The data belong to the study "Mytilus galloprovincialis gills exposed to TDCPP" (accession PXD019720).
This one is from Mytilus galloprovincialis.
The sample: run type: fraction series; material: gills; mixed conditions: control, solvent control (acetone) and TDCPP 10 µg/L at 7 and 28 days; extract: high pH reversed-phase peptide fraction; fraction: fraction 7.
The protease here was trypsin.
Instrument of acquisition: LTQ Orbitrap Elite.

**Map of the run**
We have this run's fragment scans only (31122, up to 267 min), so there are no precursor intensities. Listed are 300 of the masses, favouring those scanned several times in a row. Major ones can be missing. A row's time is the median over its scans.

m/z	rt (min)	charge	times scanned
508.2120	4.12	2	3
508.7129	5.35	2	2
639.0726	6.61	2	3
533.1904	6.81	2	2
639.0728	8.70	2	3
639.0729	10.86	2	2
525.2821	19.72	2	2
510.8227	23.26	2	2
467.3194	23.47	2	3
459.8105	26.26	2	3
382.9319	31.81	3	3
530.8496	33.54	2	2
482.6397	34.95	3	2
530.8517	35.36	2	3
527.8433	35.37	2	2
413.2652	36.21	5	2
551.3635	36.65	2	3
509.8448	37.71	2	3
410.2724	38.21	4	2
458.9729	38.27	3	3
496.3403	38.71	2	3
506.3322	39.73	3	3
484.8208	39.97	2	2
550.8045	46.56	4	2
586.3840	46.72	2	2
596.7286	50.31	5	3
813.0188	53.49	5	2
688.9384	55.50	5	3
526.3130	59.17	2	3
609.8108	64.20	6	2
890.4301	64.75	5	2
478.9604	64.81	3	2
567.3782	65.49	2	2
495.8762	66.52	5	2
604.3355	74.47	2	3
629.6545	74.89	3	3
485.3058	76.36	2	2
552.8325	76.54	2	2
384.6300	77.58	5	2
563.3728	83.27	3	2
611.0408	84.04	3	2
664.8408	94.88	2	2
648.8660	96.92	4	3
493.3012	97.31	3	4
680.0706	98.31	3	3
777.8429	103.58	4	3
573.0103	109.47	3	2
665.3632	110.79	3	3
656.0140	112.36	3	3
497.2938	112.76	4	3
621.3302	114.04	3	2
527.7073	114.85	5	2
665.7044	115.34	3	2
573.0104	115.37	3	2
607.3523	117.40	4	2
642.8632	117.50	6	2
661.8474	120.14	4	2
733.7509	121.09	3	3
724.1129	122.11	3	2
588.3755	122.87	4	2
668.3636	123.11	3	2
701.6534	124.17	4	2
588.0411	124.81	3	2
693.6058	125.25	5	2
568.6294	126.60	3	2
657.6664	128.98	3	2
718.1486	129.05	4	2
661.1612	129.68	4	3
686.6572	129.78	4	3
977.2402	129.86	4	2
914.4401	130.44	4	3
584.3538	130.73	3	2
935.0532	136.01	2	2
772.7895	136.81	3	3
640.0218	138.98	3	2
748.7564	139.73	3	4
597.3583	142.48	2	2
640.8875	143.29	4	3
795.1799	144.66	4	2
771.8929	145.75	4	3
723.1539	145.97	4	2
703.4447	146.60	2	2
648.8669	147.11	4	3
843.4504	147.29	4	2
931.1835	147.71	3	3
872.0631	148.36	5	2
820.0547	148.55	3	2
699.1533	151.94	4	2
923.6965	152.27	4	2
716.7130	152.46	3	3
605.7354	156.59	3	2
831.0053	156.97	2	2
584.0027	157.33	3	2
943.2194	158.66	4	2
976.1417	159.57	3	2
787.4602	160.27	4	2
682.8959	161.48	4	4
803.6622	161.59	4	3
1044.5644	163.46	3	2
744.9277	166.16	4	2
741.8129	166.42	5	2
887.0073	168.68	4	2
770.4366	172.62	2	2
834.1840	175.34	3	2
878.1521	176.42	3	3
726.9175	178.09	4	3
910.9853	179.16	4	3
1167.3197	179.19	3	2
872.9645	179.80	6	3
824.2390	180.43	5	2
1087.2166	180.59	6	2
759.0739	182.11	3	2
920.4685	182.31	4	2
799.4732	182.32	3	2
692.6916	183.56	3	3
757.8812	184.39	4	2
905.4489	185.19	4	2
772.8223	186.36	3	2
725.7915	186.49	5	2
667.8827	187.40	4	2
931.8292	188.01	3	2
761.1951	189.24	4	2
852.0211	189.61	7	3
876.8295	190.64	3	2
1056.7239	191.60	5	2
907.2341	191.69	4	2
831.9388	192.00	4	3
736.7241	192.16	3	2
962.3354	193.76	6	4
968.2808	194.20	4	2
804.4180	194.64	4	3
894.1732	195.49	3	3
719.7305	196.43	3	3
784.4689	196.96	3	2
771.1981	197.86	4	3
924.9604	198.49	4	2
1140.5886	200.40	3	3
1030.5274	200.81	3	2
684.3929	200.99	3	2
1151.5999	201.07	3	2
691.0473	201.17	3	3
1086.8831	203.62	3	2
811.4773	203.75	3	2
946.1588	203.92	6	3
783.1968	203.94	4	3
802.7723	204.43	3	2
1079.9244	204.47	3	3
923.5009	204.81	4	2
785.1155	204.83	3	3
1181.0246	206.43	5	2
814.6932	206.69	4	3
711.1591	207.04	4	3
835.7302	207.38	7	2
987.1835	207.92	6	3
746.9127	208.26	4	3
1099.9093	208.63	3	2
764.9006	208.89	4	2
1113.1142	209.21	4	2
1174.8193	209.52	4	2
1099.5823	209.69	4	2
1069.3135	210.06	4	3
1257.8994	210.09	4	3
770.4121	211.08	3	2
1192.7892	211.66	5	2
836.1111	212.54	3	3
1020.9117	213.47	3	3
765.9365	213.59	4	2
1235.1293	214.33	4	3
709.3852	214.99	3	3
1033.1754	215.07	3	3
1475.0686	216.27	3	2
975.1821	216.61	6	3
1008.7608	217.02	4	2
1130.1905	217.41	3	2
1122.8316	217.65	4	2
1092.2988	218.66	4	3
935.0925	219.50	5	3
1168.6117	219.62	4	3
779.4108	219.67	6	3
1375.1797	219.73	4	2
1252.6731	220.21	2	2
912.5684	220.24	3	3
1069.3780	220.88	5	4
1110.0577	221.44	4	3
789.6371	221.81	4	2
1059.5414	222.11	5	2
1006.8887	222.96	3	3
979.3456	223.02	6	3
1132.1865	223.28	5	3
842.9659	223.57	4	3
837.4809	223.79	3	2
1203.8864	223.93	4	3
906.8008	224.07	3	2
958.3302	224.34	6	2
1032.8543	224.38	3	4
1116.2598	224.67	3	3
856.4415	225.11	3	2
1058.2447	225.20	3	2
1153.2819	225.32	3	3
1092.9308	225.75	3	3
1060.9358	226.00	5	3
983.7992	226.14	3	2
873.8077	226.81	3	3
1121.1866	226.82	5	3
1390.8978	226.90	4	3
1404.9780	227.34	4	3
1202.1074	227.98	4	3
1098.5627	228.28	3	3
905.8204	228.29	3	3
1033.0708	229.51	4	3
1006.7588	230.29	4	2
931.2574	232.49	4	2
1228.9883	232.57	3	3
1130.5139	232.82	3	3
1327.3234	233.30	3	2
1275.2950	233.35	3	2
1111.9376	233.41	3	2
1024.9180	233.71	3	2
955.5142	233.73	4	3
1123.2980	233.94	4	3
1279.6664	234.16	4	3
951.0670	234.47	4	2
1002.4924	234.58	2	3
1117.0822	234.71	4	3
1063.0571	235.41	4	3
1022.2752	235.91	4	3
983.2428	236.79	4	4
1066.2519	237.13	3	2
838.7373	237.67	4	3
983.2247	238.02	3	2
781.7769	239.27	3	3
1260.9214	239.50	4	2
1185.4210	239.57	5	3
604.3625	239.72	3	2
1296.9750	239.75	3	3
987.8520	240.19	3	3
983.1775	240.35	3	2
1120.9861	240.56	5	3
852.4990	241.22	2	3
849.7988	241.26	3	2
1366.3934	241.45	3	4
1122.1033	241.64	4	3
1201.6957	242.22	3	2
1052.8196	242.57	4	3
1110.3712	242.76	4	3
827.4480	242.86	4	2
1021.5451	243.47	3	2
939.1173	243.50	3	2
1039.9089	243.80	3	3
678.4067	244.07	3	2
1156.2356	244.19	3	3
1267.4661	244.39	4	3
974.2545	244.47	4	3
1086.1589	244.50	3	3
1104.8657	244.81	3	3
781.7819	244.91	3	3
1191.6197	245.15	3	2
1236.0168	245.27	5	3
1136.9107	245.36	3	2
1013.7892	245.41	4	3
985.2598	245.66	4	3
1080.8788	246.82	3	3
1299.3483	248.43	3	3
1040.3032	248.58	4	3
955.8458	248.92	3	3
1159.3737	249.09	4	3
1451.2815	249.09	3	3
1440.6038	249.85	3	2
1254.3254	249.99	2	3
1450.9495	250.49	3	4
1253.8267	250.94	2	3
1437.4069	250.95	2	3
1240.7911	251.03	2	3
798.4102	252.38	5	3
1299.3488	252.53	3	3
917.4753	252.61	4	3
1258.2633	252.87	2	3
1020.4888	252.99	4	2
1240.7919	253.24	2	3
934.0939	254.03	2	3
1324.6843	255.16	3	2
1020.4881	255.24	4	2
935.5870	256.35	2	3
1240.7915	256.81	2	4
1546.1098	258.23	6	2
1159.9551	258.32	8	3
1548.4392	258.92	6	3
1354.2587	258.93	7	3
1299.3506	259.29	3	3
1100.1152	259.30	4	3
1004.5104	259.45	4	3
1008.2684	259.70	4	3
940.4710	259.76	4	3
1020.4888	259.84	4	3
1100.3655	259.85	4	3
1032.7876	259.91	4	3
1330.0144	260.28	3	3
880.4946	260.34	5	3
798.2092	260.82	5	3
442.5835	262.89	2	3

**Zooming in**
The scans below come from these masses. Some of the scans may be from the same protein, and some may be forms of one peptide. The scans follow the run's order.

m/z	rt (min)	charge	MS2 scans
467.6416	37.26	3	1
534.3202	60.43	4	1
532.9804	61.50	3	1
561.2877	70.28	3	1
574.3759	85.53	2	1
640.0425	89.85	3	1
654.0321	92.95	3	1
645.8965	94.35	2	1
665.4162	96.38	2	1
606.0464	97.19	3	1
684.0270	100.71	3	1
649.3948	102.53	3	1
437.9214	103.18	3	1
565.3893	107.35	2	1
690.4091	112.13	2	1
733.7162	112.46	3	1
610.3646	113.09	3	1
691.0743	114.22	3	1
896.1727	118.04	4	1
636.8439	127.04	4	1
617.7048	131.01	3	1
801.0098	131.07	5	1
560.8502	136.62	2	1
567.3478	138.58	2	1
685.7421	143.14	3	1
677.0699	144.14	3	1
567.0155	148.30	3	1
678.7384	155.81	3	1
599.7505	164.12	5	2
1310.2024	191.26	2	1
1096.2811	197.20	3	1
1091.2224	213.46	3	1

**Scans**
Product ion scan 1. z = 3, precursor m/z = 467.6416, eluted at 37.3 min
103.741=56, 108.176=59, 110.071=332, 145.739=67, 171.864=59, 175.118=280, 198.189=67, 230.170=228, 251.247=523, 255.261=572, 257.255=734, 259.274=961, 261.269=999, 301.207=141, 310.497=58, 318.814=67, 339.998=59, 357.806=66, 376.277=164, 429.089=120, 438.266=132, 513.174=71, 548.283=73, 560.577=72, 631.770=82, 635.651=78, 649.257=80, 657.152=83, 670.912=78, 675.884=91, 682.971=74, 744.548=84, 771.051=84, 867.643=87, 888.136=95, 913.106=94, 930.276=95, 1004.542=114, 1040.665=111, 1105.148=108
Best candidate: no peptide assigned

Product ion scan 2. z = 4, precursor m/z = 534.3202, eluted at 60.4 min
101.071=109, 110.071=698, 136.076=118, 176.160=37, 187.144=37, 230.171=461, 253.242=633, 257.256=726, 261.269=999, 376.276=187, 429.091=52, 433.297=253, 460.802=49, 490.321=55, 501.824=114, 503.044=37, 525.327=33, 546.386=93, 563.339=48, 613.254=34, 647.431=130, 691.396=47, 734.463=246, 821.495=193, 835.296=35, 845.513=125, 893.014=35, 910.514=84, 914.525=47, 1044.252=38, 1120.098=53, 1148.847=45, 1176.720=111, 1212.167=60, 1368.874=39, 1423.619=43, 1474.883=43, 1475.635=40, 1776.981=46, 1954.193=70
Best candidate: [TMT6plex]-K[TMT6plex]VAYQQHSSTLGK[TMT6plex]
Confidence: 99%
Alternatives: none
From: Septin (MGAL_10B044968, A0A8B6BFN0)
Explained peaks:
| m/z | ion |
|---|---|
| 101.071 | imm. Q |
| 110.071 | imm. H |
| 136.076 | imm. Y |
| 230.171 | tag ion |
| 376.276 | y1 |
| 433.297 | y2 |
| 460.802 | b4²⁺ |
| 546.386 | y3 |
| 647.431 | y4 |
| 734.463 | y5 |
| 821.495 | y6 |
| 1176.720 | b6 |

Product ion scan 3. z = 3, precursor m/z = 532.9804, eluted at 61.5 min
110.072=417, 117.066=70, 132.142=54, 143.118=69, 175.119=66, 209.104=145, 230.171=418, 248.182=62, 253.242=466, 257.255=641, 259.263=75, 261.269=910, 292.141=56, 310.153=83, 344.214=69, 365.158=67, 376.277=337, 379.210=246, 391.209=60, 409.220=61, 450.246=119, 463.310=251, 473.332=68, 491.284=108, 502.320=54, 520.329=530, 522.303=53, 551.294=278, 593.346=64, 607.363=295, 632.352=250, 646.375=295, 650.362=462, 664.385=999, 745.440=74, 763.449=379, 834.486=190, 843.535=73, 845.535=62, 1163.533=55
Best candidate: IQHATVLAVGSGSK[TMT6plex]
Confidence: 99%
Alternatives: none
From: 10 kDa heat shock protein, mitochondrial (MGAL_10B046844, A0A8B6GRZ3)
Explained peaks:
| m/z | ion |
|---|---|
| 110.072 | imm. H |
| 209.104 | internal-HA |
| 230.171 | tag ion |
| 292.141 | internal-HAT-H2O |
| 310.153 | internal-HAT |
| 376.277 | y1 |
| 379.210 | b3 |
| 409.220 | internal-HATV |
| 450.246 | b4 |
| 463.310 | y2 |
| 502.320 | y3-H2O |
| 520.329 | y3 |
| 551.294 | b5 |
| 607.363 | y4 |
| 632.352 | b6-H2O |
| 646.375 | y5-H2O |
| 650.362 | b6 |
| 664.385 | y5 |
| 745.440 | b7-H2O |
| 763.449 | b7 |
| 834.486 | b8 |

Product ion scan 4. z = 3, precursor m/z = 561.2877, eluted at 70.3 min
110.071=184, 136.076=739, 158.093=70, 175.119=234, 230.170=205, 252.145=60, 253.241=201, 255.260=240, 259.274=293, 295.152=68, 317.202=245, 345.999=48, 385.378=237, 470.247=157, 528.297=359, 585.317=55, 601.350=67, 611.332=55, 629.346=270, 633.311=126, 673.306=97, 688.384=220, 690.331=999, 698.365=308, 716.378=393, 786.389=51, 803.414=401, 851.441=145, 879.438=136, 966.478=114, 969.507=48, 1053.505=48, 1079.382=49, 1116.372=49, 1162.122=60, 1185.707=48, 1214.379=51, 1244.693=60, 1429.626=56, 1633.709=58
Best candidate: [TMT6plex]-SPNTSYLGYSAHR
Confidence: 99%
Alternatives: none
From: Fused (MGAL_10B022898, A0A8B6E5F5)
Explained peaks:
| m/z | ion |
|---|---|
| 110.071 | imm. H |
| 136.076 | imm. Y |
| 158.093 | y1-NH3 |
| 175.119 | y1 |
| 230.170 | tag ion |
| 295.152 | y2-NH3 |
| 317.202 | b1 |
| 470.247 | y4 |
| 528.297 | b3 |
| 601.350 | a4 |
| 611.332 | b4-H2O |
| 629.346 | b4 |
| 633.311 | y5 |
| 673.306 | y6-NH3 |
| 688.384 | a5 |
| 690.331 | y6 |
| 698.365 | b5-H2O |
| 716.378 | b5 |
| 786.389 | y7-NH3 |
| 803.414 | y7 |
| 851.441 | a6 |
| 879.438 | b6 |
| 966.478 | y8 |
| 1053.505 | y9 |

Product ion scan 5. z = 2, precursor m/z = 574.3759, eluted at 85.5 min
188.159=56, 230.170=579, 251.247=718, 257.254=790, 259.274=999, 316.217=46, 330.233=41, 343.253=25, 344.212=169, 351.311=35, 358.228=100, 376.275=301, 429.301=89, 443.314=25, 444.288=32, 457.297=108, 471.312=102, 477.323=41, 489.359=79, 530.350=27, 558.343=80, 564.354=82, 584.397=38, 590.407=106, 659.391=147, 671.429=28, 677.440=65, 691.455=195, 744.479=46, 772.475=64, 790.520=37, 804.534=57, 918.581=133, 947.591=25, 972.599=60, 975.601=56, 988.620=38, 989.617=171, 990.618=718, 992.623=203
Best candidate: [TMT6plex]-AGLLSTK[TMT6plex]
Confidence: 70%
Alternatives: none
From: 14-3-3 protein epsilon (MGAL_10B038779, A0A8B6GKK5), if the peptide is right
Explained peaks:
| m/z | ion |
|---|---|
| 230.170 | tag ion |
| 330.233 | a2 |
| 358.228 | b2 |
| 376.275 | y1 |
| 443.314 | a3 |
| 471.312 | b3 |
| 477.323 | y2 |
| 564.354 | y3 |
| 584.397 | b4 |
| 671.429 | b5 |
| 677.440 | y4 |
| 744.479 | a6 |
| 772.475 | b6 |
| 790.520 | y5 |

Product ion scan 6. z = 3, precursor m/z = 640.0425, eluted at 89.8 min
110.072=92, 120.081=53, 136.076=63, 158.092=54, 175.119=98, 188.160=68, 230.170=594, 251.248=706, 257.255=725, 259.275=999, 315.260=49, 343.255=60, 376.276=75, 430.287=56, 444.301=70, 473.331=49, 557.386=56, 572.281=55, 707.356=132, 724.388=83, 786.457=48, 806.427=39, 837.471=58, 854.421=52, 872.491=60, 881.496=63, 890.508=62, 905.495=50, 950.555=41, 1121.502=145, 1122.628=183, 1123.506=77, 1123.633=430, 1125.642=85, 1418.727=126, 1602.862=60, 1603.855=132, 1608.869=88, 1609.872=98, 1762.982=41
Best candidate: [TMT6plex]-LSLNESK[TMT6plex]IQSQGR
Confidence: 90%
Alternatives: none
From: Fused (MGAL_10B022898, A0A8B6E5F5)
Explained peaks:
| m/z | ion |
|---|---|
| 158.092 | y1-NH3 |
| 175.119 | y1 |
| 230.170 | tag ion |
| 315.260 | a1 |
| 343.255 | b1 |
| 430.287 | b2 |
| 786.457 | b5 |

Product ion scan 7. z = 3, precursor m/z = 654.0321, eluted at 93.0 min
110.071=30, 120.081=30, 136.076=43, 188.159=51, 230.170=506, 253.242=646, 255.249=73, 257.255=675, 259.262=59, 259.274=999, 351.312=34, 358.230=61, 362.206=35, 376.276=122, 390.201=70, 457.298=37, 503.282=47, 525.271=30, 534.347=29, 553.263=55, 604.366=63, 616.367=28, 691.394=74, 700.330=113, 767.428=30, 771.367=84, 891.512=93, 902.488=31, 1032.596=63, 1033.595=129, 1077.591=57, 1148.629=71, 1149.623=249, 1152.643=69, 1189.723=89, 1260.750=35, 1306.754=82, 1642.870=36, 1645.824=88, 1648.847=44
Best candidate: [TMT6plex]-C[Carbamidomethyl]YFAPEETK[TMT6plex]K[TMT6plex]
Confidence: 90%
Alternatives: none
From: Prostaglandin-H2 D-isomerase / glutathione transferase (MGAL_10B007051, A0A8B6CQI6)
Explained peaks:
| m/z | ion |
|---|---|
| 120.081 | imm. F |
| 136.076 | imm. Y |
| 230.170 | tag ion |
| 362.206 | a1 |
| 376.276 | y1 |
| 390.201 | b1 |
| 525.271 | a2 |
| 553.263 | b2 |
| 700.330 | b3 |
| 771.367 | b4 |
| 1189.723 | y6 |
| 1260.750 | y7 |

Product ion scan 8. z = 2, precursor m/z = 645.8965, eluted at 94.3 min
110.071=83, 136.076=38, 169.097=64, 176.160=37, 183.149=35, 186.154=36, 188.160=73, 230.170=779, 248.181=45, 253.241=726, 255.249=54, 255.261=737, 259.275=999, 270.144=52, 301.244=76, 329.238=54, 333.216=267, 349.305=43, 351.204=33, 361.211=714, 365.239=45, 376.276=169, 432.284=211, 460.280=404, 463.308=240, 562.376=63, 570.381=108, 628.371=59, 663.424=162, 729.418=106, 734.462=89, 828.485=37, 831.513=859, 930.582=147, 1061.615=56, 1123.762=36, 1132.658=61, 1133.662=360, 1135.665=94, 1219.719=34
Best candidate: [TMT6plex]-MVPATVSK[TMT6plex]
Confidence: 99%
Alternatives: none
From: Aminomethyltransferase (MGAL_10B086367, A0A8B6FVJ7)
Explained peaks:
| m/z | ion |
|---|---|
| 169.097 | internal-PA |
| 230.170 | tag ion |
| 270.144 | internal-PAT |
| 333.216 | a1 |
| 361.211 | b1 |
| 376.276 | y1 |
| 432.284 | a2 |
| 460.280 | b2 |
| 463.308 | y2 |
| 562.376 | y3 |
| 628.371 | b4 |
| 663.424 | y4 |
| 729.418 | b5 |
| 734.462 | y5 |
| 828.485 | b6 |
| 831.513 | y6 |
| 930.582 | y7 |

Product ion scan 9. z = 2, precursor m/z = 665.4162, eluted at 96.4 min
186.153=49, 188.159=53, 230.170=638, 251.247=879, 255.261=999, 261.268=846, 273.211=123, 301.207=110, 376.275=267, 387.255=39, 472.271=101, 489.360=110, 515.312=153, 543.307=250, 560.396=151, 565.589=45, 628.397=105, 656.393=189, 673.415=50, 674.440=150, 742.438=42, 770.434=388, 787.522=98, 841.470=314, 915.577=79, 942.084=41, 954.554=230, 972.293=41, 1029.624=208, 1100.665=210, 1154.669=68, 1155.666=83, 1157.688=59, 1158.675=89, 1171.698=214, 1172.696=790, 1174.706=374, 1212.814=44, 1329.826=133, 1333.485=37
Best candidate: [TMT6plex]-AGGGALNALK[TMT6plex]
Confidence: 99%
Alternatives: none
From: Tropomyosin (MGAL_10B038529, A0A8B6F9E9)
Explained peaks:
| m/z | ion |
|---|---|
| 230.170 | tag ion |
| 273.211 | a1 |
| 301.207 | b1 |
| 376.275 | y1 |
| 387.255 | a3 |
| 472.271 | b4 |
| 489.360 | y2 |
| 515.312 | y9²⁺ |
| 543.307 | b5 |
| 560.396 | y3 |
| 628.397 | a6 |
| 656.393 | b6 |
| 674.440 | y4 |
| 742.438 | a7 |
| 770.434 | b7 |
| 787.522 | y5 |
| 841.470 | b8 |
| 915.577 | y7 |
| 954.554 | b9 |
| 1029.624 | y9 |
| 1329.826 | p |

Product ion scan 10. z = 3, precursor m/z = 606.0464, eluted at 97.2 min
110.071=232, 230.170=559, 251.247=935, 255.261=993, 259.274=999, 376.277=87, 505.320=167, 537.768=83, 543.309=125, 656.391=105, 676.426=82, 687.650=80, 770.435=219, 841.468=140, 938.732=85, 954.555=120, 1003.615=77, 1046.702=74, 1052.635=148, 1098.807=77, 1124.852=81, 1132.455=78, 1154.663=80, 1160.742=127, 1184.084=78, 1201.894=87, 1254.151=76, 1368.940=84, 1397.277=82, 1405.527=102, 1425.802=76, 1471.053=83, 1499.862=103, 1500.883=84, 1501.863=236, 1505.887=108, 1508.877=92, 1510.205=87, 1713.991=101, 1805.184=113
Relative to scan 9, the neutral mass is about 486.30 Da heavier. The peaks in common include scan 9's b5, b6, b7, b8, b9 and y1. Moved by the same mass: scan 9's y3 to 1046.702 (y5 here), y4 to 1160.742 (y6 here).
Best candidate: [TMT6plex]-AGGGALNALK[TMT6plex]EK[TMT6plex]
Confidence: 99%
Alternatives: none
From: Tropomyosin (MGAL_10B038529, A0A8B6F9E9)
Explained peaks:
| m/z | ion |
|---|---|
| 230.170 | tag ion |
| 376.277 | y1 |
| 505.320 | y2 |
| 543.309 | b5 |
| 656.391 | b6 |
| 770.435 | b7 |
| 841.468 | b8 |
| 954.555 | b9 |
| 1046.702 | y5 |
| 1160.742 | y6 |

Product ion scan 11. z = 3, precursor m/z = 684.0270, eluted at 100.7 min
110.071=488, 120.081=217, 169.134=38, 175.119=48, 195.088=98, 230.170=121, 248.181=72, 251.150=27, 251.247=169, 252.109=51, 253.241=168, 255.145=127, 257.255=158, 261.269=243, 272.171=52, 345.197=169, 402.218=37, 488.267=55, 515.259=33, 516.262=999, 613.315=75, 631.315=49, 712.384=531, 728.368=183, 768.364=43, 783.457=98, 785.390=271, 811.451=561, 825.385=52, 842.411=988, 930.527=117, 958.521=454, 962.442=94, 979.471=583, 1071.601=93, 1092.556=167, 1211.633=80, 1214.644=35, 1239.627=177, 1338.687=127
Best candidate: [TMT6plex]-N[Deamidated]GNPVVFIHGGPGGGTSPR
Confidence: 99%
Alternatives: none
From: Proline iminopeptidase (MGAL_10B006652, A0A8B6FIV8)
Explained peaks:
| m/z | ion |
|---|---|
| 110.071 | imm. H |
| 120.081 | imm. F |
| 175.119 | y1 |
| 195.088 | internal-HG |
| 230.170 | tag ion |
| 251.150 | internal-IH |
| 252.109 | internal-HGG |
| 255.145 | y2-NH3 |
| 272.171 | y2 |
| 345.197 | b1 |
| 402.218 | b2 |
| 488.267 | a3 |
| 516.262 | b3 |
| 613.315 | b4 |
| 631.315 | y7 |
| 712.384 | b5 |
| 728.368 | y8 |
| 768.364 | y9-NH3 |
| 783.457 | a6 |
| 785.390 | y9 |
| 811.451 | b6 |
| 825.385 | y10-NH3 |
| 842.411 | y10 |
| 930.527 | a7 |
| 958.521 | b7 |
| 962.442 | y11-NH3 |
| 979.471 | y11 |
| 1071.601 | b8 |
| 1092.556 | y12 |
| 1239.627 | y13 |
| 1338.687 | y14 |

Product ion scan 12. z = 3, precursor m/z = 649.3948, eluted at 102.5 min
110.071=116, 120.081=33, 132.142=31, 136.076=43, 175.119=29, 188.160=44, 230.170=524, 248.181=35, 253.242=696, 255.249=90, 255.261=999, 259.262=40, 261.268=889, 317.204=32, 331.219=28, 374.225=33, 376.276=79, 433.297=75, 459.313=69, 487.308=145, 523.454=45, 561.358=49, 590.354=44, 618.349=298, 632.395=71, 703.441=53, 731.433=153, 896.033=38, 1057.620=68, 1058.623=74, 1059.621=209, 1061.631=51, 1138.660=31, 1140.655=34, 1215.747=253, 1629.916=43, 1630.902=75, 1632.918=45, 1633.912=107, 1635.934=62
Best candidate: [TMT6plex]-SGLMIPEK[TMT6plex]AQGK[TMT6plex]
Confidence: 99%
Alternatives: none
From: 10 kDa heat shock protein, mitochondrial (MGAL_10B046844, A0A8B6GRZ3)
Explained peaks:
| m/z | ion |
|---|---|
| 230.170 | tag ion |
| 317.204 | b1 |
| 374.225 | b2 |
| 376.276 | y1 |
| 433.297 | y2 |
| 459.313 | a3 |
| 487.308 | b3 |
| 561.358 | y3 |
| 590.354 | a4 |
| 618.349 | b4 |
| 632.395 | y4 |
| 703.441 | a5 |
| 731.433 | b5 |
| 1215.747 | y7 |

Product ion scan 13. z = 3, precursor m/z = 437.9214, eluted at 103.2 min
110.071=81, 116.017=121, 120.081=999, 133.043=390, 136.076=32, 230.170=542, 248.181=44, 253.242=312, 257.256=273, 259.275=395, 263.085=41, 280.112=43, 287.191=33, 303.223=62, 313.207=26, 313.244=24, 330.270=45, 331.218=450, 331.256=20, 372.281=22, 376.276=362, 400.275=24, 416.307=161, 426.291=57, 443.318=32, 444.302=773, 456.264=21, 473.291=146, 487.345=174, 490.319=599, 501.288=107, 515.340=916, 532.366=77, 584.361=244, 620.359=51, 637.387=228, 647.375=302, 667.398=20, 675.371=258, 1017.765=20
Best candidate: [TMT6plex]-TLAC[Carbamidomethyl]FNK[TMT6plex]
Confidence: 99%
Alternatives: none
From: Prostaglandin-H2 D-isomerase / glutathione transferase (MGAL_10B007051, A0A8B6CQI6)
Explained peaks:
| m/z | ion |
|---|---|
| 120.081 | imm. F |
| 133.043 | imm. C(cam) |
| 230.170 | tag ion |
| 303.223 | a1 |
| 331.218 | b1 |
| 376.276 | y1 |
| 416.307 | a2 |
| 426.291 | b2-H2O |
| 444.302 | b2 |
| 473.291 | y2-NH3 |
| 487.345 | a3 |
| 490.319 | y2 |
| 515.340 | b3 |
| 620.359 | y3-NH3 |
| 637.387 | y3 |
| 647.375 | a4 |
| 675.371 | b4 |

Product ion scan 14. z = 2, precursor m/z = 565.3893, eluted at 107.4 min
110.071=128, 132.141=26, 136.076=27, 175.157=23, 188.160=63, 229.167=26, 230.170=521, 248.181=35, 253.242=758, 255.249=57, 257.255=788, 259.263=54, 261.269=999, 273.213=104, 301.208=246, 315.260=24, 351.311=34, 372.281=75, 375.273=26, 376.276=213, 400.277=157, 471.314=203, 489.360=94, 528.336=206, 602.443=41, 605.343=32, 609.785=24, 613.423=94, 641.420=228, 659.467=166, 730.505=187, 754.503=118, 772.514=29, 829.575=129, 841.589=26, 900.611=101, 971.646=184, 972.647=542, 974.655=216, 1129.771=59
Best candidate: [TMT6plex]-AVAGLIK[TMT6plex]
Confidence: 90%
Alternatives: none
From: Centrosomal protein 43 (MGAL_10B034682, A0A8B6CI47)
Explained peaks:
| m/z | ion |
|---|---|
| 230.170 | tag ion |
| 273.213 | a1 |
| 301.208 | b1 |
| 372.281 | a2 |
| 376.276 | y1 |
| 400.277 | b2 |
| 471.314 | b3 |
| 489.360 | y2 |
| 528.336 | b4 |
| 602.443 | y3 |
| 613.423 | a5 |
| 641.420 | b5 |
| 659.467 | y4 |
| 730.505 | y5 |
| 754.503 | b6 |
| 829.575 | y6 |
| 1129.771 | p |

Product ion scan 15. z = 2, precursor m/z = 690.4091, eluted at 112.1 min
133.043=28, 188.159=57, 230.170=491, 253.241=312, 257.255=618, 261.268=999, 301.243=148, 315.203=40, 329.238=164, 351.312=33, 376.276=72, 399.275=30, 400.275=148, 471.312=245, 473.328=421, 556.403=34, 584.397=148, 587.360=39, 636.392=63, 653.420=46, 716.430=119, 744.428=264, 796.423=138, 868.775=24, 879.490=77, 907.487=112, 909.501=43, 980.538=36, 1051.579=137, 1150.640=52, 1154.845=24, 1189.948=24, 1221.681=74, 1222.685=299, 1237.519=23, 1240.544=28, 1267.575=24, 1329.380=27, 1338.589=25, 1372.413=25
Best candidate: [TMT6plex]-VAALC[Carbamidomethyl]YPK[TMT6plex]
Confidence: 99%
Alternatives: none
From: Uncharacterized protein (MGAL_10B086648, A0A8B6DSF9)
Explained peaks:
| m/z | ion |
|---|---|
| 133.043 | imm. C(cam) |
| 230.170 | tag ion |
| 301.243 | a1 |
| 329.238 | b1 |
| 376.276 | y1 |
| 400.275 | b2 |
| 471.312 | b3 |
| 473.328 | y2 |
| 556.403 | a4 |
| 584.397 | b4 |
| 636.392 | y3 |
| 716.430 | a5 |
| 744.428 | b5 |
| 796.423 | y4 |
| 879.490 | a6 |
| 907.487 | b6 |
| 909.501 | y5 |
| 980.538 | y6 |
| 1051.579 | y7 |

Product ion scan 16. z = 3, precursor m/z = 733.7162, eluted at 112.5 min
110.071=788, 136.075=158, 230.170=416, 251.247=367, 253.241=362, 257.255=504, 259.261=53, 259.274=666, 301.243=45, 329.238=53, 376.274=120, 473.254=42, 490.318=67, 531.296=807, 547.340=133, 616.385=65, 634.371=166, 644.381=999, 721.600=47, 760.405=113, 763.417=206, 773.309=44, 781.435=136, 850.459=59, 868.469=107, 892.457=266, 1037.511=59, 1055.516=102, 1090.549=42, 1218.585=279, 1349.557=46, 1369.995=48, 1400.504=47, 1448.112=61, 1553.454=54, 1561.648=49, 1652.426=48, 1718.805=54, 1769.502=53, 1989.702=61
Best candidate: [TMT6plex]-VSDLHSIYYEESGNK[TMT6plex]
Confidence: 99%
Alternatives: none
From: Proline iminopeptidase (MGAL_10B006652, A0A8B6FIV8)
Explained peaks:
| m/z | ion |
|---|---|
| 110.071 | imm. H |
| 136.075 | imm. Y |
| 230.170 | tag ion |
| 301.243 | a1 |
| 329.238 | b1 |
| 376.274 | y1 |
| 490.318 | y2 |
| 531.296 | b3 |
| 547.340 | y3 |
| 616.385 | a4 |
| 634.371 | y4 |
| 644.381 | b4 |
| 763.417 | y5 |
| 781.435 | b5 |
| 850.459 | b6-H2O |
| 868.469 | b6 |
| 892.457 | y6 |
| 1037.511 | y7-H2O |
| 1055.516 | y7 |
| 1218.585 | y8 |

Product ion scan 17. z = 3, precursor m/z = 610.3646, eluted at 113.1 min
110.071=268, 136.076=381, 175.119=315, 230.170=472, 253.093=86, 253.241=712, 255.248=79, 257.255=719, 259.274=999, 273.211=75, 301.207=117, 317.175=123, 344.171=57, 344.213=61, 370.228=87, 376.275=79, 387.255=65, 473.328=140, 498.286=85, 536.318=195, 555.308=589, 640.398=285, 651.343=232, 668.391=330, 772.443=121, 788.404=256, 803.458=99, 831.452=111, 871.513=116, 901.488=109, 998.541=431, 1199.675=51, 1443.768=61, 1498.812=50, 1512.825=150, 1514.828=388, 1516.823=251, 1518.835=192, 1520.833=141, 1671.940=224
Best candidate: [TMT6plex]-NAGK[TMT6plex]EVGLQIWR
Confidence: 90%
Alternatives: none
From: Actin-modulator (MGAL_10B092197A, A0A8B6E885)
Explained peaks:
| m/z | ion |
|---|---|
| 175.119 | y1 |
| 230.170 | tag ion |
| 344.171 | y2-NH3 |
| 344.213 | b1 |
| 387.255 | a2 |
| 772.443 | y6 |
| 871.513 | y7 |

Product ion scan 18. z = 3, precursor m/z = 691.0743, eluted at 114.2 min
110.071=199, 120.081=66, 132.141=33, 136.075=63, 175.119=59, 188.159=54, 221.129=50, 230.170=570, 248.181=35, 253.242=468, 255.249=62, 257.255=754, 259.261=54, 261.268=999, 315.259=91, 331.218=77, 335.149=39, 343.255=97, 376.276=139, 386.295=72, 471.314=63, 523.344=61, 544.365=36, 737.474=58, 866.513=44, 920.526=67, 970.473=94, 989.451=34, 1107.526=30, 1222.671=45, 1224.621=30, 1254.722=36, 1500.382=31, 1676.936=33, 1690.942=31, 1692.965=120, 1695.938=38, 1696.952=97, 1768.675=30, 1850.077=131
Best candidate: [TMT6plex]-LQTM[Oxidation]K[TMT6plex]EELTFK[TMT6plex]
Confidence: 90%
Alternatives: none
From: Lamin B (MGAL_10B030651, A0A8B6EC67)
Explained peaks:
| m/z | ion |
|---|---|
| 120.081 | imm. F |
| 230.170 | tag ion |
| 315.259 | a1 |
| 343.255 | b1 |
| 376.276 | y1 |
| 471.314 | b2 |
| 523.344 | y2 |
| 544.365 | a3 |
| 737.474 | y4 |
| 866.513 | y5 |
| 1695.938 | b10 |

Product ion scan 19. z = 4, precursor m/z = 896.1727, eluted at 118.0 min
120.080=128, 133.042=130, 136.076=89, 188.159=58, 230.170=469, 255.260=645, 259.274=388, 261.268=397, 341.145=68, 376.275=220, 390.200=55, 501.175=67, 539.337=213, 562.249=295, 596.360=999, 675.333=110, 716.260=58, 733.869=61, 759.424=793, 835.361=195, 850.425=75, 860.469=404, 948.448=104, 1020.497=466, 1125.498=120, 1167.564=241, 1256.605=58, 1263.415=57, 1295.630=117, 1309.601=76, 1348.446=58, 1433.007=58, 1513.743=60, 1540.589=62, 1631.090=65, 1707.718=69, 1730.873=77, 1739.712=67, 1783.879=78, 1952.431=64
Best candidate: [TMT6plex]-C[Carbamidomethyl]GDIC[Carbamidomethyl]LC[Carbamidomethyl]K[TMT6plex]PHPENC[Carbamidomethyl]SQFC[Carbamidomethyl]TYGYK[TMT6plex]
Confidence: 99%
Alternatives: none
From: Antistasin-like domain-containing protein (MGAL_10B069366, A0A8B6BW56)
Explained peaks:
| m/z | ion |
|---|---|
| 120.080 | imm. F |
| 133.042 | imm. C(cam) |
| 136.076 | imm. Y |
| 230.170 | tag ion |
| 341.145 | internal-PEN |
| 376.275 | y1 |
| 390.200 | b1 |
| 501.175 | internal-PENC[Carbamidomethyl] |
| 539.337 | y2 |
| 562.249 | b3 |
| 596.360 | y3 |
| 675.333 | b4 |
| 716.260 | internal-PENC[Carbamidomethyl]SQ |
| 759.424 | y4 |
| 835.361 | b5 |
| 850.425 | b10²⁺ |
| 860.469 | y5 |
| 948.448 | b6 |
| 1020.497 | y6 |
| 1167.564 | y7 |
| 1295.630 | y8 |

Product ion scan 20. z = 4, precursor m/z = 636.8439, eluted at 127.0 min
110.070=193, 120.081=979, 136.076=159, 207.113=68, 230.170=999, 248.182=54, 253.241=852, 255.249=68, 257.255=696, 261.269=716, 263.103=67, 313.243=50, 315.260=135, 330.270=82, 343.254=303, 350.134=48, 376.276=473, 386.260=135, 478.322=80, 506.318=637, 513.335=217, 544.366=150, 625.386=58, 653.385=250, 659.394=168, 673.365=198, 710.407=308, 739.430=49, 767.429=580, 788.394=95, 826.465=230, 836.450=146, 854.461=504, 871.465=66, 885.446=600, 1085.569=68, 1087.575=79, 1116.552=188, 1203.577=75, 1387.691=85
Best candidate: [TMT6plex]-LYFGGSFDSVK[TMT6plex]PDC[Carbamidomethyl]HK[TMT6plex]
Confidence: 99%
Alternatives: none
From: CUB domain-containing protein (MGAL_10B088625, A0A8B6EH01)
Explained peaks:
| m/z | ion |
|---|---|
| 110.070 | imm. H |
| 120.081 | imm. F |
| 136.076 | imm. Y |
| 230.170 | tag ion |
| 263.103 | internal-FD |
| 315.260 | a1 |
| 343.254 | b1 |
| 350.134 | internal-SFD |
| 376.276 | y1 |
| 478.322 | a2 |
| 506.318 | b2 |
| 513.335 | y2 |
| 544.366 | internal-SVK[TMT6plex] |
| 625.386 | a3 |
| 653.385 | b3 |
| 659.394 | internal-DSVK[TMT6plex] |
| 673.365 | y3 |
| 710.407 | b4 |
| 739.430 | a5 |
| 767.429 | b5 |
| 788.394 | y4 |
| 826.465 | a6 |
| 836.450 | b6-H2O |
| 854.461 | b6 |
| 885.446 | y5 |
| 1116.552 | b8 |

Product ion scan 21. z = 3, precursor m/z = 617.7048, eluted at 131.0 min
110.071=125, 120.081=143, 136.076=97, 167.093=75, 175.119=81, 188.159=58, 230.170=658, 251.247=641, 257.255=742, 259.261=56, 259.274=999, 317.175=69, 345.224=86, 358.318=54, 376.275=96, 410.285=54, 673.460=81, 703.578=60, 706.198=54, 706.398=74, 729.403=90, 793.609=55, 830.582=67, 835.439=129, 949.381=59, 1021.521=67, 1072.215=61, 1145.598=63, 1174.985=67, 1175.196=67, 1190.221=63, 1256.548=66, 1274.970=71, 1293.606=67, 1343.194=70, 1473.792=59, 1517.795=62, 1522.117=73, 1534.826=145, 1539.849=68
Best candidate: [TMT6plex]-ISFEEWPK[TMT6plex]K[TMT6plex]
Confidence: 90%
Alternatives: none
From: Prostaglandin-H2 D-isomerase / glutathione transferase (MGAL_10B007051, A0A8B6CQI6)
Explained peaks:
| m/z | ion |
|---|---|
| 120.081 | imm. F |
| 230.170 | tag ion |
| 376.275 | y1 |
| 706.398 | b4 |
| 830.582 | y3 |
| 835.439 | b5 |
| 1021.521 | b6 |

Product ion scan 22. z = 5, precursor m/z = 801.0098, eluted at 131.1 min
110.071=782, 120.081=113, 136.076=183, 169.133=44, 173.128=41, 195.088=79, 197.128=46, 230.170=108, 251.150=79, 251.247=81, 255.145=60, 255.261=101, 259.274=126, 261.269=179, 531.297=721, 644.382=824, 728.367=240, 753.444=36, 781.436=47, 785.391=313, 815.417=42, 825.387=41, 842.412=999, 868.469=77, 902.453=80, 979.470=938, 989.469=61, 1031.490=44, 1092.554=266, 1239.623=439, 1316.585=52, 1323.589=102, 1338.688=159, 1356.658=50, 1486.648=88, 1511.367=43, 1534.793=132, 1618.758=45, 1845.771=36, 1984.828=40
Compared with scan 11, the neutral mass is about 1950.95 Da heavier. Recurring here: scan 11's y8, y9, y10, y11, y12, y13 and y14.
Best candidate: [TMT6plex]-VSDLHSIYYEESGNK[TMT6plex]N[Deamidated]GNPVVFIHGGPGGGTSPR
Confidence: 55%
Alternatives: [TMT6plex]-VSDLHSIYYEESGNK[TMT6plex]NGN[Deamidated]PVVFIHGGPGGGTSPR - 20%; [TMT6plex]-VSDLHSIYYEESGN[Deamidated]K[TMT6plex]NGNPVVFIHGGPGGGTSPR - 15%
From: Proline iminopeptidase (MGAL_10B006652, A0A8B6FIV8)
Explained peaks for the first candidate:
| m/z | ion |
|---|---|
| 110.071 | imm. H |
| 120.081 | imm. F |
| 136.076 | imm. Y |
| 169.133 | internal-PV-CO |
| 195.088 | internal-HG |
| 197.128 | internal-PV |
| 230.170 | tag ion |
| 251.150 | internal-LH |
| 255.145 | y2-NH3 |
| 531.297 | b3 |
| 644.382 | b4 |
| 728.367 | y8 |
| 753.444 | a5 |
| 781.436 | b5 |
| 785.391 | y9 |
| 825.387 | y10-NH3 |
| 842.412 | y10 |
| 868.469 | b6 |
| 979.470 | y11 |
| 1092.554 | y12 |
| 1239.623 | y13 |
| 1338.688 | y14 |

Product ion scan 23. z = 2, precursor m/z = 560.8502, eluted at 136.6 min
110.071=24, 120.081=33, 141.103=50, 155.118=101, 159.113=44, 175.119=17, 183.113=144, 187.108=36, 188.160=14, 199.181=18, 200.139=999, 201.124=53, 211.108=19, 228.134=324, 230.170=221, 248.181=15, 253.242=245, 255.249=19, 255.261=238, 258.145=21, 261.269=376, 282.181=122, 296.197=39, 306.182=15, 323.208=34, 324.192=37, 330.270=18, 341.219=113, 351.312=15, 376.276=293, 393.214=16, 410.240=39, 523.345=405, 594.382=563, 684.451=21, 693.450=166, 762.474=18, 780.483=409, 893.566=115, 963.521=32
Best candidate: NLLSVAFK[TMT6plex]
Confidence: 99%
Alternatives: none
From: 14-3-3 protein epsilon (MGAL_10B038779, A0A8B6GKK5)
Explained peaks:
| m/z | ion |
|---|---|
| 120.081 | imm. F |
| 159.113 | internal-SV-CO |
| 183.113 | internal-LS-H2O |
| 187.108 | internal-SV |
| 200.139 | a2 |
| 201.124 | internal-LS |
| 211.108 | b2-NH3 |
| 228.134 | b2 |
| 230.170 | tag ion |
| 258.145 | internal-SVA |
| 323.208 | b3-H2O |
| 324.192 | b3-NH3 |
| 341.219 | b3 |
| 376.276 | y1 |
| 410.240 | b4-H2O |
| 523.345 | y2 |
| 594.382 | y3 |
| 693.450 | y4 |
| 762.474 | y5-H2O |
| 780.483 | y5 |
| 893.566 | y6 |

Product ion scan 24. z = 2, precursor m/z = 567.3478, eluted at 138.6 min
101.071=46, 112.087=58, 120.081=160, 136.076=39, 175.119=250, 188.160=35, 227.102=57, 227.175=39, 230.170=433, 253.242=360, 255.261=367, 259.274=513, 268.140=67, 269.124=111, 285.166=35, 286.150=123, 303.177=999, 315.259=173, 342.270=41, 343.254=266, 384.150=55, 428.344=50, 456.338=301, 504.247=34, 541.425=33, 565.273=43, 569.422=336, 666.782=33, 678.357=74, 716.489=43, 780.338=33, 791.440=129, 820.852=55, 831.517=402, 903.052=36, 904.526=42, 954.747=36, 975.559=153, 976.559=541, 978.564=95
Best candidate: [TMT6plex]-IILFDQR
Confidence: 99%
Alternatives: none
From: Proline iminopeptidase (MGAL_10B006652, A0A8B6FIV8)
Explained peaks:
| m/z | ion |
|---|---|
| 101.071 | imm. Q |
| 112.087 | imm. R-NH3 |
| 120.081 | imm. F |
| 175.119 | y1 |
| 227.175 | internal-IL |
| 230.170 | tag ion |
| 285.166 | y2-H2O |
| 286.150 | y2-NH3 |
| 303.177 | y2 |
| 315.259 | a1 |
| 343.254 | b1 |
| 428.344 | a2 |
| 456.338 | b2 |
| 504.247 | internal-LFDQ |
| 541.425 | a3 |
| 565.273 | y4 |
| 569.422 | b3 |
| 678.357 | y5 |
| 716.489 | b4 |
| 791.440 | y6 |
| 831.517 | b5 |

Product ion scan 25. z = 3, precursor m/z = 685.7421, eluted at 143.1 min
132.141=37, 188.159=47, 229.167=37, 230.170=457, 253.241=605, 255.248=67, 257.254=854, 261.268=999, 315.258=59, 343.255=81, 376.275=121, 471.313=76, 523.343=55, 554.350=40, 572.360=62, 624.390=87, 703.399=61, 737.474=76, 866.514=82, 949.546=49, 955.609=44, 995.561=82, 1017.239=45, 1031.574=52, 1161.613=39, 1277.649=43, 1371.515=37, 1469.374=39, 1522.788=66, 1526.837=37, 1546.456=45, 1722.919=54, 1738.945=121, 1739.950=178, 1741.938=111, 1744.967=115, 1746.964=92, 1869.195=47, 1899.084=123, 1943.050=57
Against scan 18, the neutral mass is about 16.00 Da lighter. Shared peaks include that scan's b1, b2, y1, y2, y4 and y5.
Best candidate: [TMT6plex]-LQTMK[TMT6plex]EELTFK[TMT6plex]
Confidence: 99%
Alternatives: none
From: Lamin B (MGAL_10B030651, A0A8B6EC67)
Explained peaks:
| m/z | ion |
|---|---|
| 230.170 | tag ion |
| 315.258 | a1 |
| 343.255 | b1 |
| 376.275 | y1 |
| 471.313 | b2 |
| 523.343 | y2 |
| 554.350 | b3-H2O |
| 572.360 | b3 |
| 624.390 | y3 |
| 703.399 | b4 |
| 737.474 | y4 |
| 866.514 | y5 |
| 995.561 | y6 |

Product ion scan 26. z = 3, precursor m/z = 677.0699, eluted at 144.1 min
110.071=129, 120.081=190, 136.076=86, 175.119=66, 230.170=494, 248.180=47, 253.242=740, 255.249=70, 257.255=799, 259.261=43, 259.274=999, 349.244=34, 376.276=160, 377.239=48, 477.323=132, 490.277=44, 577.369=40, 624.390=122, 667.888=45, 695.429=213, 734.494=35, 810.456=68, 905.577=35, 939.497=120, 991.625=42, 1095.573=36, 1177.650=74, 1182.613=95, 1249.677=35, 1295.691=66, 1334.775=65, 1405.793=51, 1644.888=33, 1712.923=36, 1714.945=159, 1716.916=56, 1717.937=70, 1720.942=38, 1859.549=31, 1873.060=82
Best candidate: [TMT6plex]-FK[TMT6plex]LSGVEDAFTK[TMT6plex]
Confidence: 99%
Alternatives: none
From: Hypoxia up-regulated protein 1 (MGAL_10B092176A, A0A8B6D4X4)
Explained peaks:
| m/z | ion |
|---|---|
| 120.081 | imm. F |
| 230.170 | tag ion |
| 349.244 | a1 |
| 376.276 | y1 |
| 377.239 | b1 |
| 477.323 | y2 |
| 624.390 | y3 |
| 667.888 | b8²⁺ |
| 695.429 | y4 |
| 734.494 | b2 |
| 810.456 | y5 |
| 939.497 | y6 |
| 991.625 | b5 |
| 1095.573 | y8 |
| 1182.613 | y9 |
| 1295.691 | y10 |
| 1334.775 | b8 |
| 1405.793 | b9 |

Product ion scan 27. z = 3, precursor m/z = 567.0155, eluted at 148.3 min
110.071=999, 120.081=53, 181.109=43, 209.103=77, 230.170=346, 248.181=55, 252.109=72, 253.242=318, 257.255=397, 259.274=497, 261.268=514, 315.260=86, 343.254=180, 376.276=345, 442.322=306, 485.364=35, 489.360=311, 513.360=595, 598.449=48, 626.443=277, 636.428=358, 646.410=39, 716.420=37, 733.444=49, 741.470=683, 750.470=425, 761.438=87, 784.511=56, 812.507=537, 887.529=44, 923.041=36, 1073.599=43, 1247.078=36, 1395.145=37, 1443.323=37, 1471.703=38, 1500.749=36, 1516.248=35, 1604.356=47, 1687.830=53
Best candidate: [TMT6plex]-IVAIN[Deamidated]AHNFLK[TMT6plex]
Confidence: 99%
Alternatives: none
From: rRNA 2'-O-methyltransferase fibrillarin (MGAL_10B073723, A0A8B6ENU1)
Explained peaks:
| m/z | ion |
|---|---|
| 110.071 | imm. H |
| 120.081 | imm. F |
| 181.109 | internal-AH-CO |
| 209.103 | internal-AH |
| 230.170 | tag ion |
| 252.109 | internal-HN |
| 315.260 | a1 |
| 343.254 | b1 |
| 376.276 | y1 |
| 442.322 | b2 |
| 485.364 | a3 |
| 489.360 | y2 |
| 513.360 | b3 |
| 598.449 | a4 |
| 626.443 | b4 |
| 636.428 | y3 |
| 733.444 | y4-NH3 |
| 741.470 | b5 |
| 750.470 | y4 |
| 784.511 | a6 |
| 812.507 | b6 |
| 887.529 | y5 |
| 1073.599 | y7 |

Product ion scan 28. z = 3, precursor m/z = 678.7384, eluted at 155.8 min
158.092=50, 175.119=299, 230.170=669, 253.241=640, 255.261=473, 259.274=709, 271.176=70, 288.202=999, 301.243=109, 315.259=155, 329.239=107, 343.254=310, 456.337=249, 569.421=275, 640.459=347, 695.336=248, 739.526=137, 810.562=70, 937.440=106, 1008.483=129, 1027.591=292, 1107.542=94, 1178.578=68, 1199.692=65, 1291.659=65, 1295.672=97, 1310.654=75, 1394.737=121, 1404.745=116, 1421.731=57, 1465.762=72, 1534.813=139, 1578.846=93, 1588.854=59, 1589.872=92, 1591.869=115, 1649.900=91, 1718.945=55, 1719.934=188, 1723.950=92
Best candidate: [TMT6plex]-LLLAVAGK[TMT6plex]DYEDIR
Confidence: 99%
Alternatives: none
From: Prostaglandin-H2 D-isomerase / glutathione transferase (MGAL_10B007051, A0A8B6CQI6)
Explained peaks:
| m/z | ion |
|---|---|
| 158.092 | y1-NH3 |
| 175.119 | y1 |
| 230.170 | tag ion |
| 271.176 | y2-NH3 |
| 288.202 | y2 |
| 315.259 | a1 |
| 343.254 | b1 |
| 456.337 | b2 |
| 569.421 | b3 |
| 640.459 | b4 |
| 695.336 | y5 |
| 739.526 | b5 |
| 810.562 | b6 |
| 1295.672 | y9 |
| 1394.737 | y10 |

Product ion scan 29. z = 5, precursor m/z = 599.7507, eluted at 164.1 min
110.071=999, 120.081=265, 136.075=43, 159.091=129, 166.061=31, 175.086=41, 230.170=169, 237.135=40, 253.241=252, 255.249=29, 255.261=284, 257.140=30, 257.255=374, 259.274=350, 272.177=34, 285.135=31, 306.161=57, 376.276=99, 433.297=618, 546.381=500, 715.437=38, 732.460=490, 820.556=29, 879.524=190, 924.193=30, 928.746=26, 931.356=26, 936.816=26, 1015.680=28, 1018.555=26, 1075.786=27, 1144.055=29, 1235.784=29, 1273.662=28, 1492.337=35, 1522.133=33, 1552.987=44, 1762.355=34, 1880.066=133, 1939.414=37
Best candidate: [TMT6plex]-NK[TMT6plex]DSDK[TMT6plex]LLYDVHFWIGK[TMT6plex]
Confidence: 90%
Alternatives: none
From: Actin-modulator (MGAL_10B092197A, A0A8B6E885)
Explained peaks:
| m/z | ion |
|---|---|
| 110.071 | imm. H |
| 120.081 | imm. F |
| 136.075 | imm. Y |
| 159.091 | imm. W |
| 230.170 | tag ion |
| 237.135 | internal-VH |
| 257.140 | internal-HF-CO |
| 285.135 | internal-HF |
| 376.276 | y1 |
| 433.297 | y2 |
| 546.381 | y3 |
| 715.437 | y4-NH3 |
| 732.460 | y4 |
| 879.524 | y5 |
| 1018.555 | b5 |
| 1880.066 | b10 |

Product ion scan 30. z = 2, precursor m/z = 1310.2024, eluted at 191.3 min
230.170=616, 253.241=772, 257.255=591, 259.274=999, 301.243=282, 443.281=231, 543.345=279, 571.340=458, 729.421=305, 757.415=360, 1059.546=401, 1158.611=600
Best candidate: [TMT6plex]-VNQWTSNVVEQC[Carbamidomethyl]LNQLTK[TMT6plex]
Confidence: 90%
Alternatives: none
From: Dynein light chain Tctex-type 1 (MGAL_10B064678, A0A8B6CNS6)
Explained peaks:
| m/z | ion |
|---|---|
| 230.170 | tag ion |
| 301.243 | a1 |
| 443.281 | b2 |
| 543.345 | a3 |
| 571.340 | b3 |
| 729.421 | a4 |
| 757.415 | b4 |
| 1059.546 | b7 |
| 1158.611 | b8 |

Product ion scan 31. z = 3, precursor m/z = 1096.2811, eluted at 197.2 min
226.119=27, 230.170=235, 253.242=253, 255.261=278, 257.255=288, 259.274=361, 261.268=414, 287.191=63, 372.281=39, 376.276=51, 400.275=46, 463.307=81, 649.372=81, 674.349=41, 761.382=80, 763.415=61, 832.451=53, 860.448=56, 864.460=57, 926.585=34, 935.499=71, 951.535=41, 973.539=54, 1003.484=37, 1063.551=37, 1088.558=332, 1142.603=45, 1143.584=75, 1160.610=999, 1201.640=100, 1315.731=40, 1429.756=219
Best candidate: [TMT6plex]-GIC[Carbamidomethyl]NSVLDILDK[TMT6plex]NLIPQATNGESK[TMT6plex]
Confidence: 99%
Alternatives: none
From: 14-3-3 protein epsilon (MGAL_10B038779, A0A8B6GKK5)
Explained peaks:
| m/z | ion |
|---|---|
| 226.119 | internal-PQ |
| 230.170 | tag ion |
| 287.191 | b1 |
| 372.281 | a2 |
| 376.276 | y1 |
| 400.275 | b2 |
| 463.307 | y2 |
| 649.372 | y4 |
| 674.349 | b4 |
| 761.382 | b5 |
| 763.415 | y5 |
| 832.451 | a6 |
| 860.448 | b6 |
| 864.460 | y6 |
| 935.499 | y7 |
| 973.539 | b7 |
| 1063.551 | y8 |
| 1088.558 | b8 |
| 1142.603 | y9-H2O |
| 1143.584 | y9-NH3 |
| 1160.610 | y9 |
| 1201.640 | b9 |
| 1429.756 | b11 |

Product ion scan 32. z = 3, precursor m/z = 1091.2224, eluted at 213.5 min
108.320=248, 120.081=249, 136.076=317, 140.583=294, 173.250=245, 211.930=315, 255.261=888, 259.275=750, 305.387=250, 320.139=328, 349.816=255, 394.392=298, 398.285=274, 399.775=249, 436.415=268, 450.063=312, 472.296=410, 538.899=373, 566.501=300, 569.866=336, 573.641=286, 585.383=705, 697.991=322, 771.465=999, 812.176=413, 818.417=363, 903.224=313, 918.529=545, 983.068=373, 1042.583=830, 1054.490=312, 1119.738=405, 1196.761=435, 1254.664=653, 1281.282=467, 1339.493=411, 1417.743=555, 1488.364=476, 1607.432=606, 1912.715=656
Best candidate: [TMT6plex]-ELLWFYQDGC[Carbamidomethyl]SLIYPDK[TMT6plex]FEAYR
Confidence: 90%
Alternatives: none
From: Proline iminopeptidase (MGAL_10B006652, A0A8B6FIV8)
Explained peaks:
| m/z | ion |
|---|---|
| 120.081 | imm. F |
| 136.076 | imm. Y |
| 472.296 | b2 |
| 585.383 | b3 |
| 771.465 | b4 |
| 918.529 | b5 |
| 1042.583 | y6 |
| 1254.664 | y8 |
| 1417.743 | y9 |

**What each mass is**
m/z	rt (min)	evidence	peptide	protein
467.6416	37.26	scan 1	no label	-
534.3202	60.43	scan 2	[TMT6plex]-K[TMT6plex]VAYQQHSSTLGK[TMT6plex]	Septin (A0A8B6BFN0)
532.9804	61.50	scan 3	IQHATVLAVGSGSK[TMT6plex]	10 kDa heat shock protein, mitochondrial (A0A8B6GRZ3)
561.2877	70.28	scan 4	[TMT6plex]-SPNTSYLGYSAHR	Fused (A0A8B6E5F5)
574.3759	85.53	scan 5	[TMT6plex]-AGLLSTK[TMT6plex] (uncertain)	14-3-3 protein epsilon (A0A8B6GKK5), if the peptide is right
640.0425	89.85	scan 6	[TMT6plex]-LSLNESK[TMT6plex]IQSQGR	Fused (A0A8B6E5F5)
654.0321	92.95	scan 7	[TMT6plex]-C[Carbamidomethyl]YFAPEETK[TMT6plex]K[TMT6plex]	Prostaglandin-H2 D-isomerase / glutathione transferase (A0A8B6CQI6)
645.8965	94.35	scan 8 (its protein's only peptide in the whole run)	[TMT6plex]-MVPATVSK[TMT6plex]	Aminomethyltransferase (A0A8B6FVJ7) (rests on one peptide)
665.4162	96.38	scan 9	[TMT6plex]-AGGGALNALK[TMT6plex]	Tropomyosin (A0A8B6F9E9)
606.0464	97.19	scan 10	[TMT6plex]-AGGGALNALK[TMT6plex]EK[TMT6plex]	Tropomyosin (A0A8B6F9E9)
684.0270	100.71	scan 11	[TMT6plex]-N[Deamidated]GNPVVFIHGGPGGGTSPR	Proline iminopeptidase (A0A8B6FIV8)
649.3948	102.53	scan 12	[TMT6plex]-SGLMIPEK[TMT6plex]AQGK[TMT6plex]	10 kDa heat shock protein, mitochondrial (A0A8B6GRZ3)
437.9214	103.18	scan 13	[TMT6plex]-TLAC[Carbamidomethyl]FNK[TMT6plex]	Prostaglandin-H2 D-isomerase / glutathione transferase (A0A8B6CQI6)
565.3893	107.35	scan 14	[TMT6plex]-AVAGLIK[TMT6plex]	Centrosomal protein 43 (A0A8B6CI47)
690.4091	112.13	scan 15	[TMT6plex]-VAALC[Carbamidomethyl]YPK[TMT6plex]	Uncharacterized protein (A0A8B6DSF9)
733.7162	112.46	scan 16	[TMT6plex]-VSDLHSIYYEESGNK[TMT6plex]	Proline iminopeptidase (A0A8B6FIV8)
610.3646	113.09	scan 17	[TMT6plex]-NAGK[TMT6plex]EVGLQIWR	Actin-modulator (A0A8B6E885)
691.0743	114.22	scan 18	[TMT6plex]-LQTM[Oxidation]K[TMT6plex]EELTFK[TMT6plex]	Lamin B (A0A8B6EC67)
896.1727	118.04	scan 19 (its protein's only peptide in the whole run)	[TMT6plex]-C[Carbamidomethyl]GDIC[Carbamidomethyl]LC[Carbamidomethyl]K[TMT6plex]PHPENC[Carbamidomethyl]SQFC[Carbamidomethyl]TYGYK[TMT6plex]	Antistasin-like domain-containing protein (A0A8B6BW56) (rests on one peptide)
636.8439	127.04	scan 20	[TMT6plex]-LYFGGSFDSVK[TMT6plex]PDC[Carbamidomethyl]HK[TMT6plex]	CUB domain-containing protein (A0A8B6EH01)
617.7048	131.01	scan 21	[TMT6plex]-ISFEEWPK[TMT6plex]K[TMT6plex]	Prostaglandin-H2 D-isomerase / glutathione transferase (A0A8B6CQI6)
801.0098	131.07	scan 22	[TMT6plex]-VSDLHSIYYEESGNK[TMT6plex]N[Deamidated]GNPVVFIHGGPGGGTSPR (uncertain)	Proline iminopeptidase (A0A8B6FIV8)
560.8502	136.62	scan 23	NLLSVAFK[TMT6plex]	14-3-3 protein epsilon (A0A8B6GKK5)
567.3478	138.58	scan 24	[TMT6plex]-IILFDQR	Proline iminopeptidase (A0A8B6FIV8)
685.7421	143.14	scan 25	[TMT6plex]-LQTMK[TMT6plex]EELTFK[TMT6plex]	Lamin B (A0A8B6EC67)
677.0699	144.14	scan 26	[TMT6plex]-FK[TMT6plex]LSGVEDAFTK[TMT6plex]	Hypoxia up-regulated protein 1 (A0A8B6D4X4)
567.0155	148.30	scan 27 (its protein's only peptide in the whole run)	[TMT6plex]-IVAIN[Deamidated]AHNFLK[TMT6plex]	rRNA 2'-O-methyltransferase fibrillarin (A0A8B6ENU1) (rests on one peptide)
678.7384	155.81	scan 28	[TMT6plex]-LLLAVAGK[TMT6plex]DYEDIR	Prostaglandin-H2 D-isomerase / glutathione transferase (A0A8B6CQI6)
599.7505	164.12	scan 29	[TMT6plex]-NK[TMT6plex]DSDK[TMT6plex]LLYDVHFWIGK[TMT6plex]	Actin-modulator (A0A8B6E885)
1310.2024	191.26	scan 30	[TMT6plex]-VNQWTSNVVEQC[Carbamidomethyl]LNQLTK[TMT6plex]	Dynein light chain Tctex-type 1 (A0A8B6CNS6)
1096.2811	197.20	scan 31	[TMT6plex]-GIC[Carbamidomethyl]NSVLDILDK[TMT6plex]NLIPQATNGESK[TMT6plex]	14-3-3 protein epsilon (A0A8B6GKK5)
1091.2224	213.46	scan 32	[TMT6plex]-ELLWFYQDGC[Carbamidomethyl]SLIYPDK[TMT6plex]FEAYR	Proline iminopeptidase (A0A8B6FIV8)

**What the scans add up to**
- Scans 3 and 12: 2 peptides of 10 kDa heat shock protein, mitochondrial (MGAL_10B046844, A0A8B6GRZ3). These scans cover residues 28-53 of its 101 residues.
- Scans 4 and 6: 2 peptides of Fused (MGAL_10B022898, A0A8B6E5F5). These scans cover residues 1128-1140 and 1230-1242 of its 1267 residues.
- Scans 7, 13, 21 and 28: 4 peptides of Prostaglandin-H2 D-isomerase / glutathione transferase (MGAL_10B007051, A0A8B6CQI6). These scans cover residues 20-42, 105-114 and 128-134 of its 204 residues.
- Scans 9 and 10: 2 peptides of Tropomyosin (MGAL_10B038529, A0A8B6F9E9). These scans cover residues 5-16 of its 251 residues.
- Scans 11, 16, 22, 24 and 32: 5 peptides of Proline iminopeptidase (MGAL_10B006652, A0A8B6FIV8). These scans cover residues 21-54, 66-72 and 145-166 of its 318 residues.
- Scans 17 and 29: 2 peptides of Actin-modulator (MGAL_10B092197A, A0A8B6E885). These scans cover residues 41-52 and 83-99 of its 368 residues.
- Scans 23 and 31: 2 peptides of 14-3-3 protein epsilon (MGAL_10B038779, A0A8B6GKK5). These scans cover residues 197-204 and 249-272 of its 410 residues. Scan 5 may belong here too.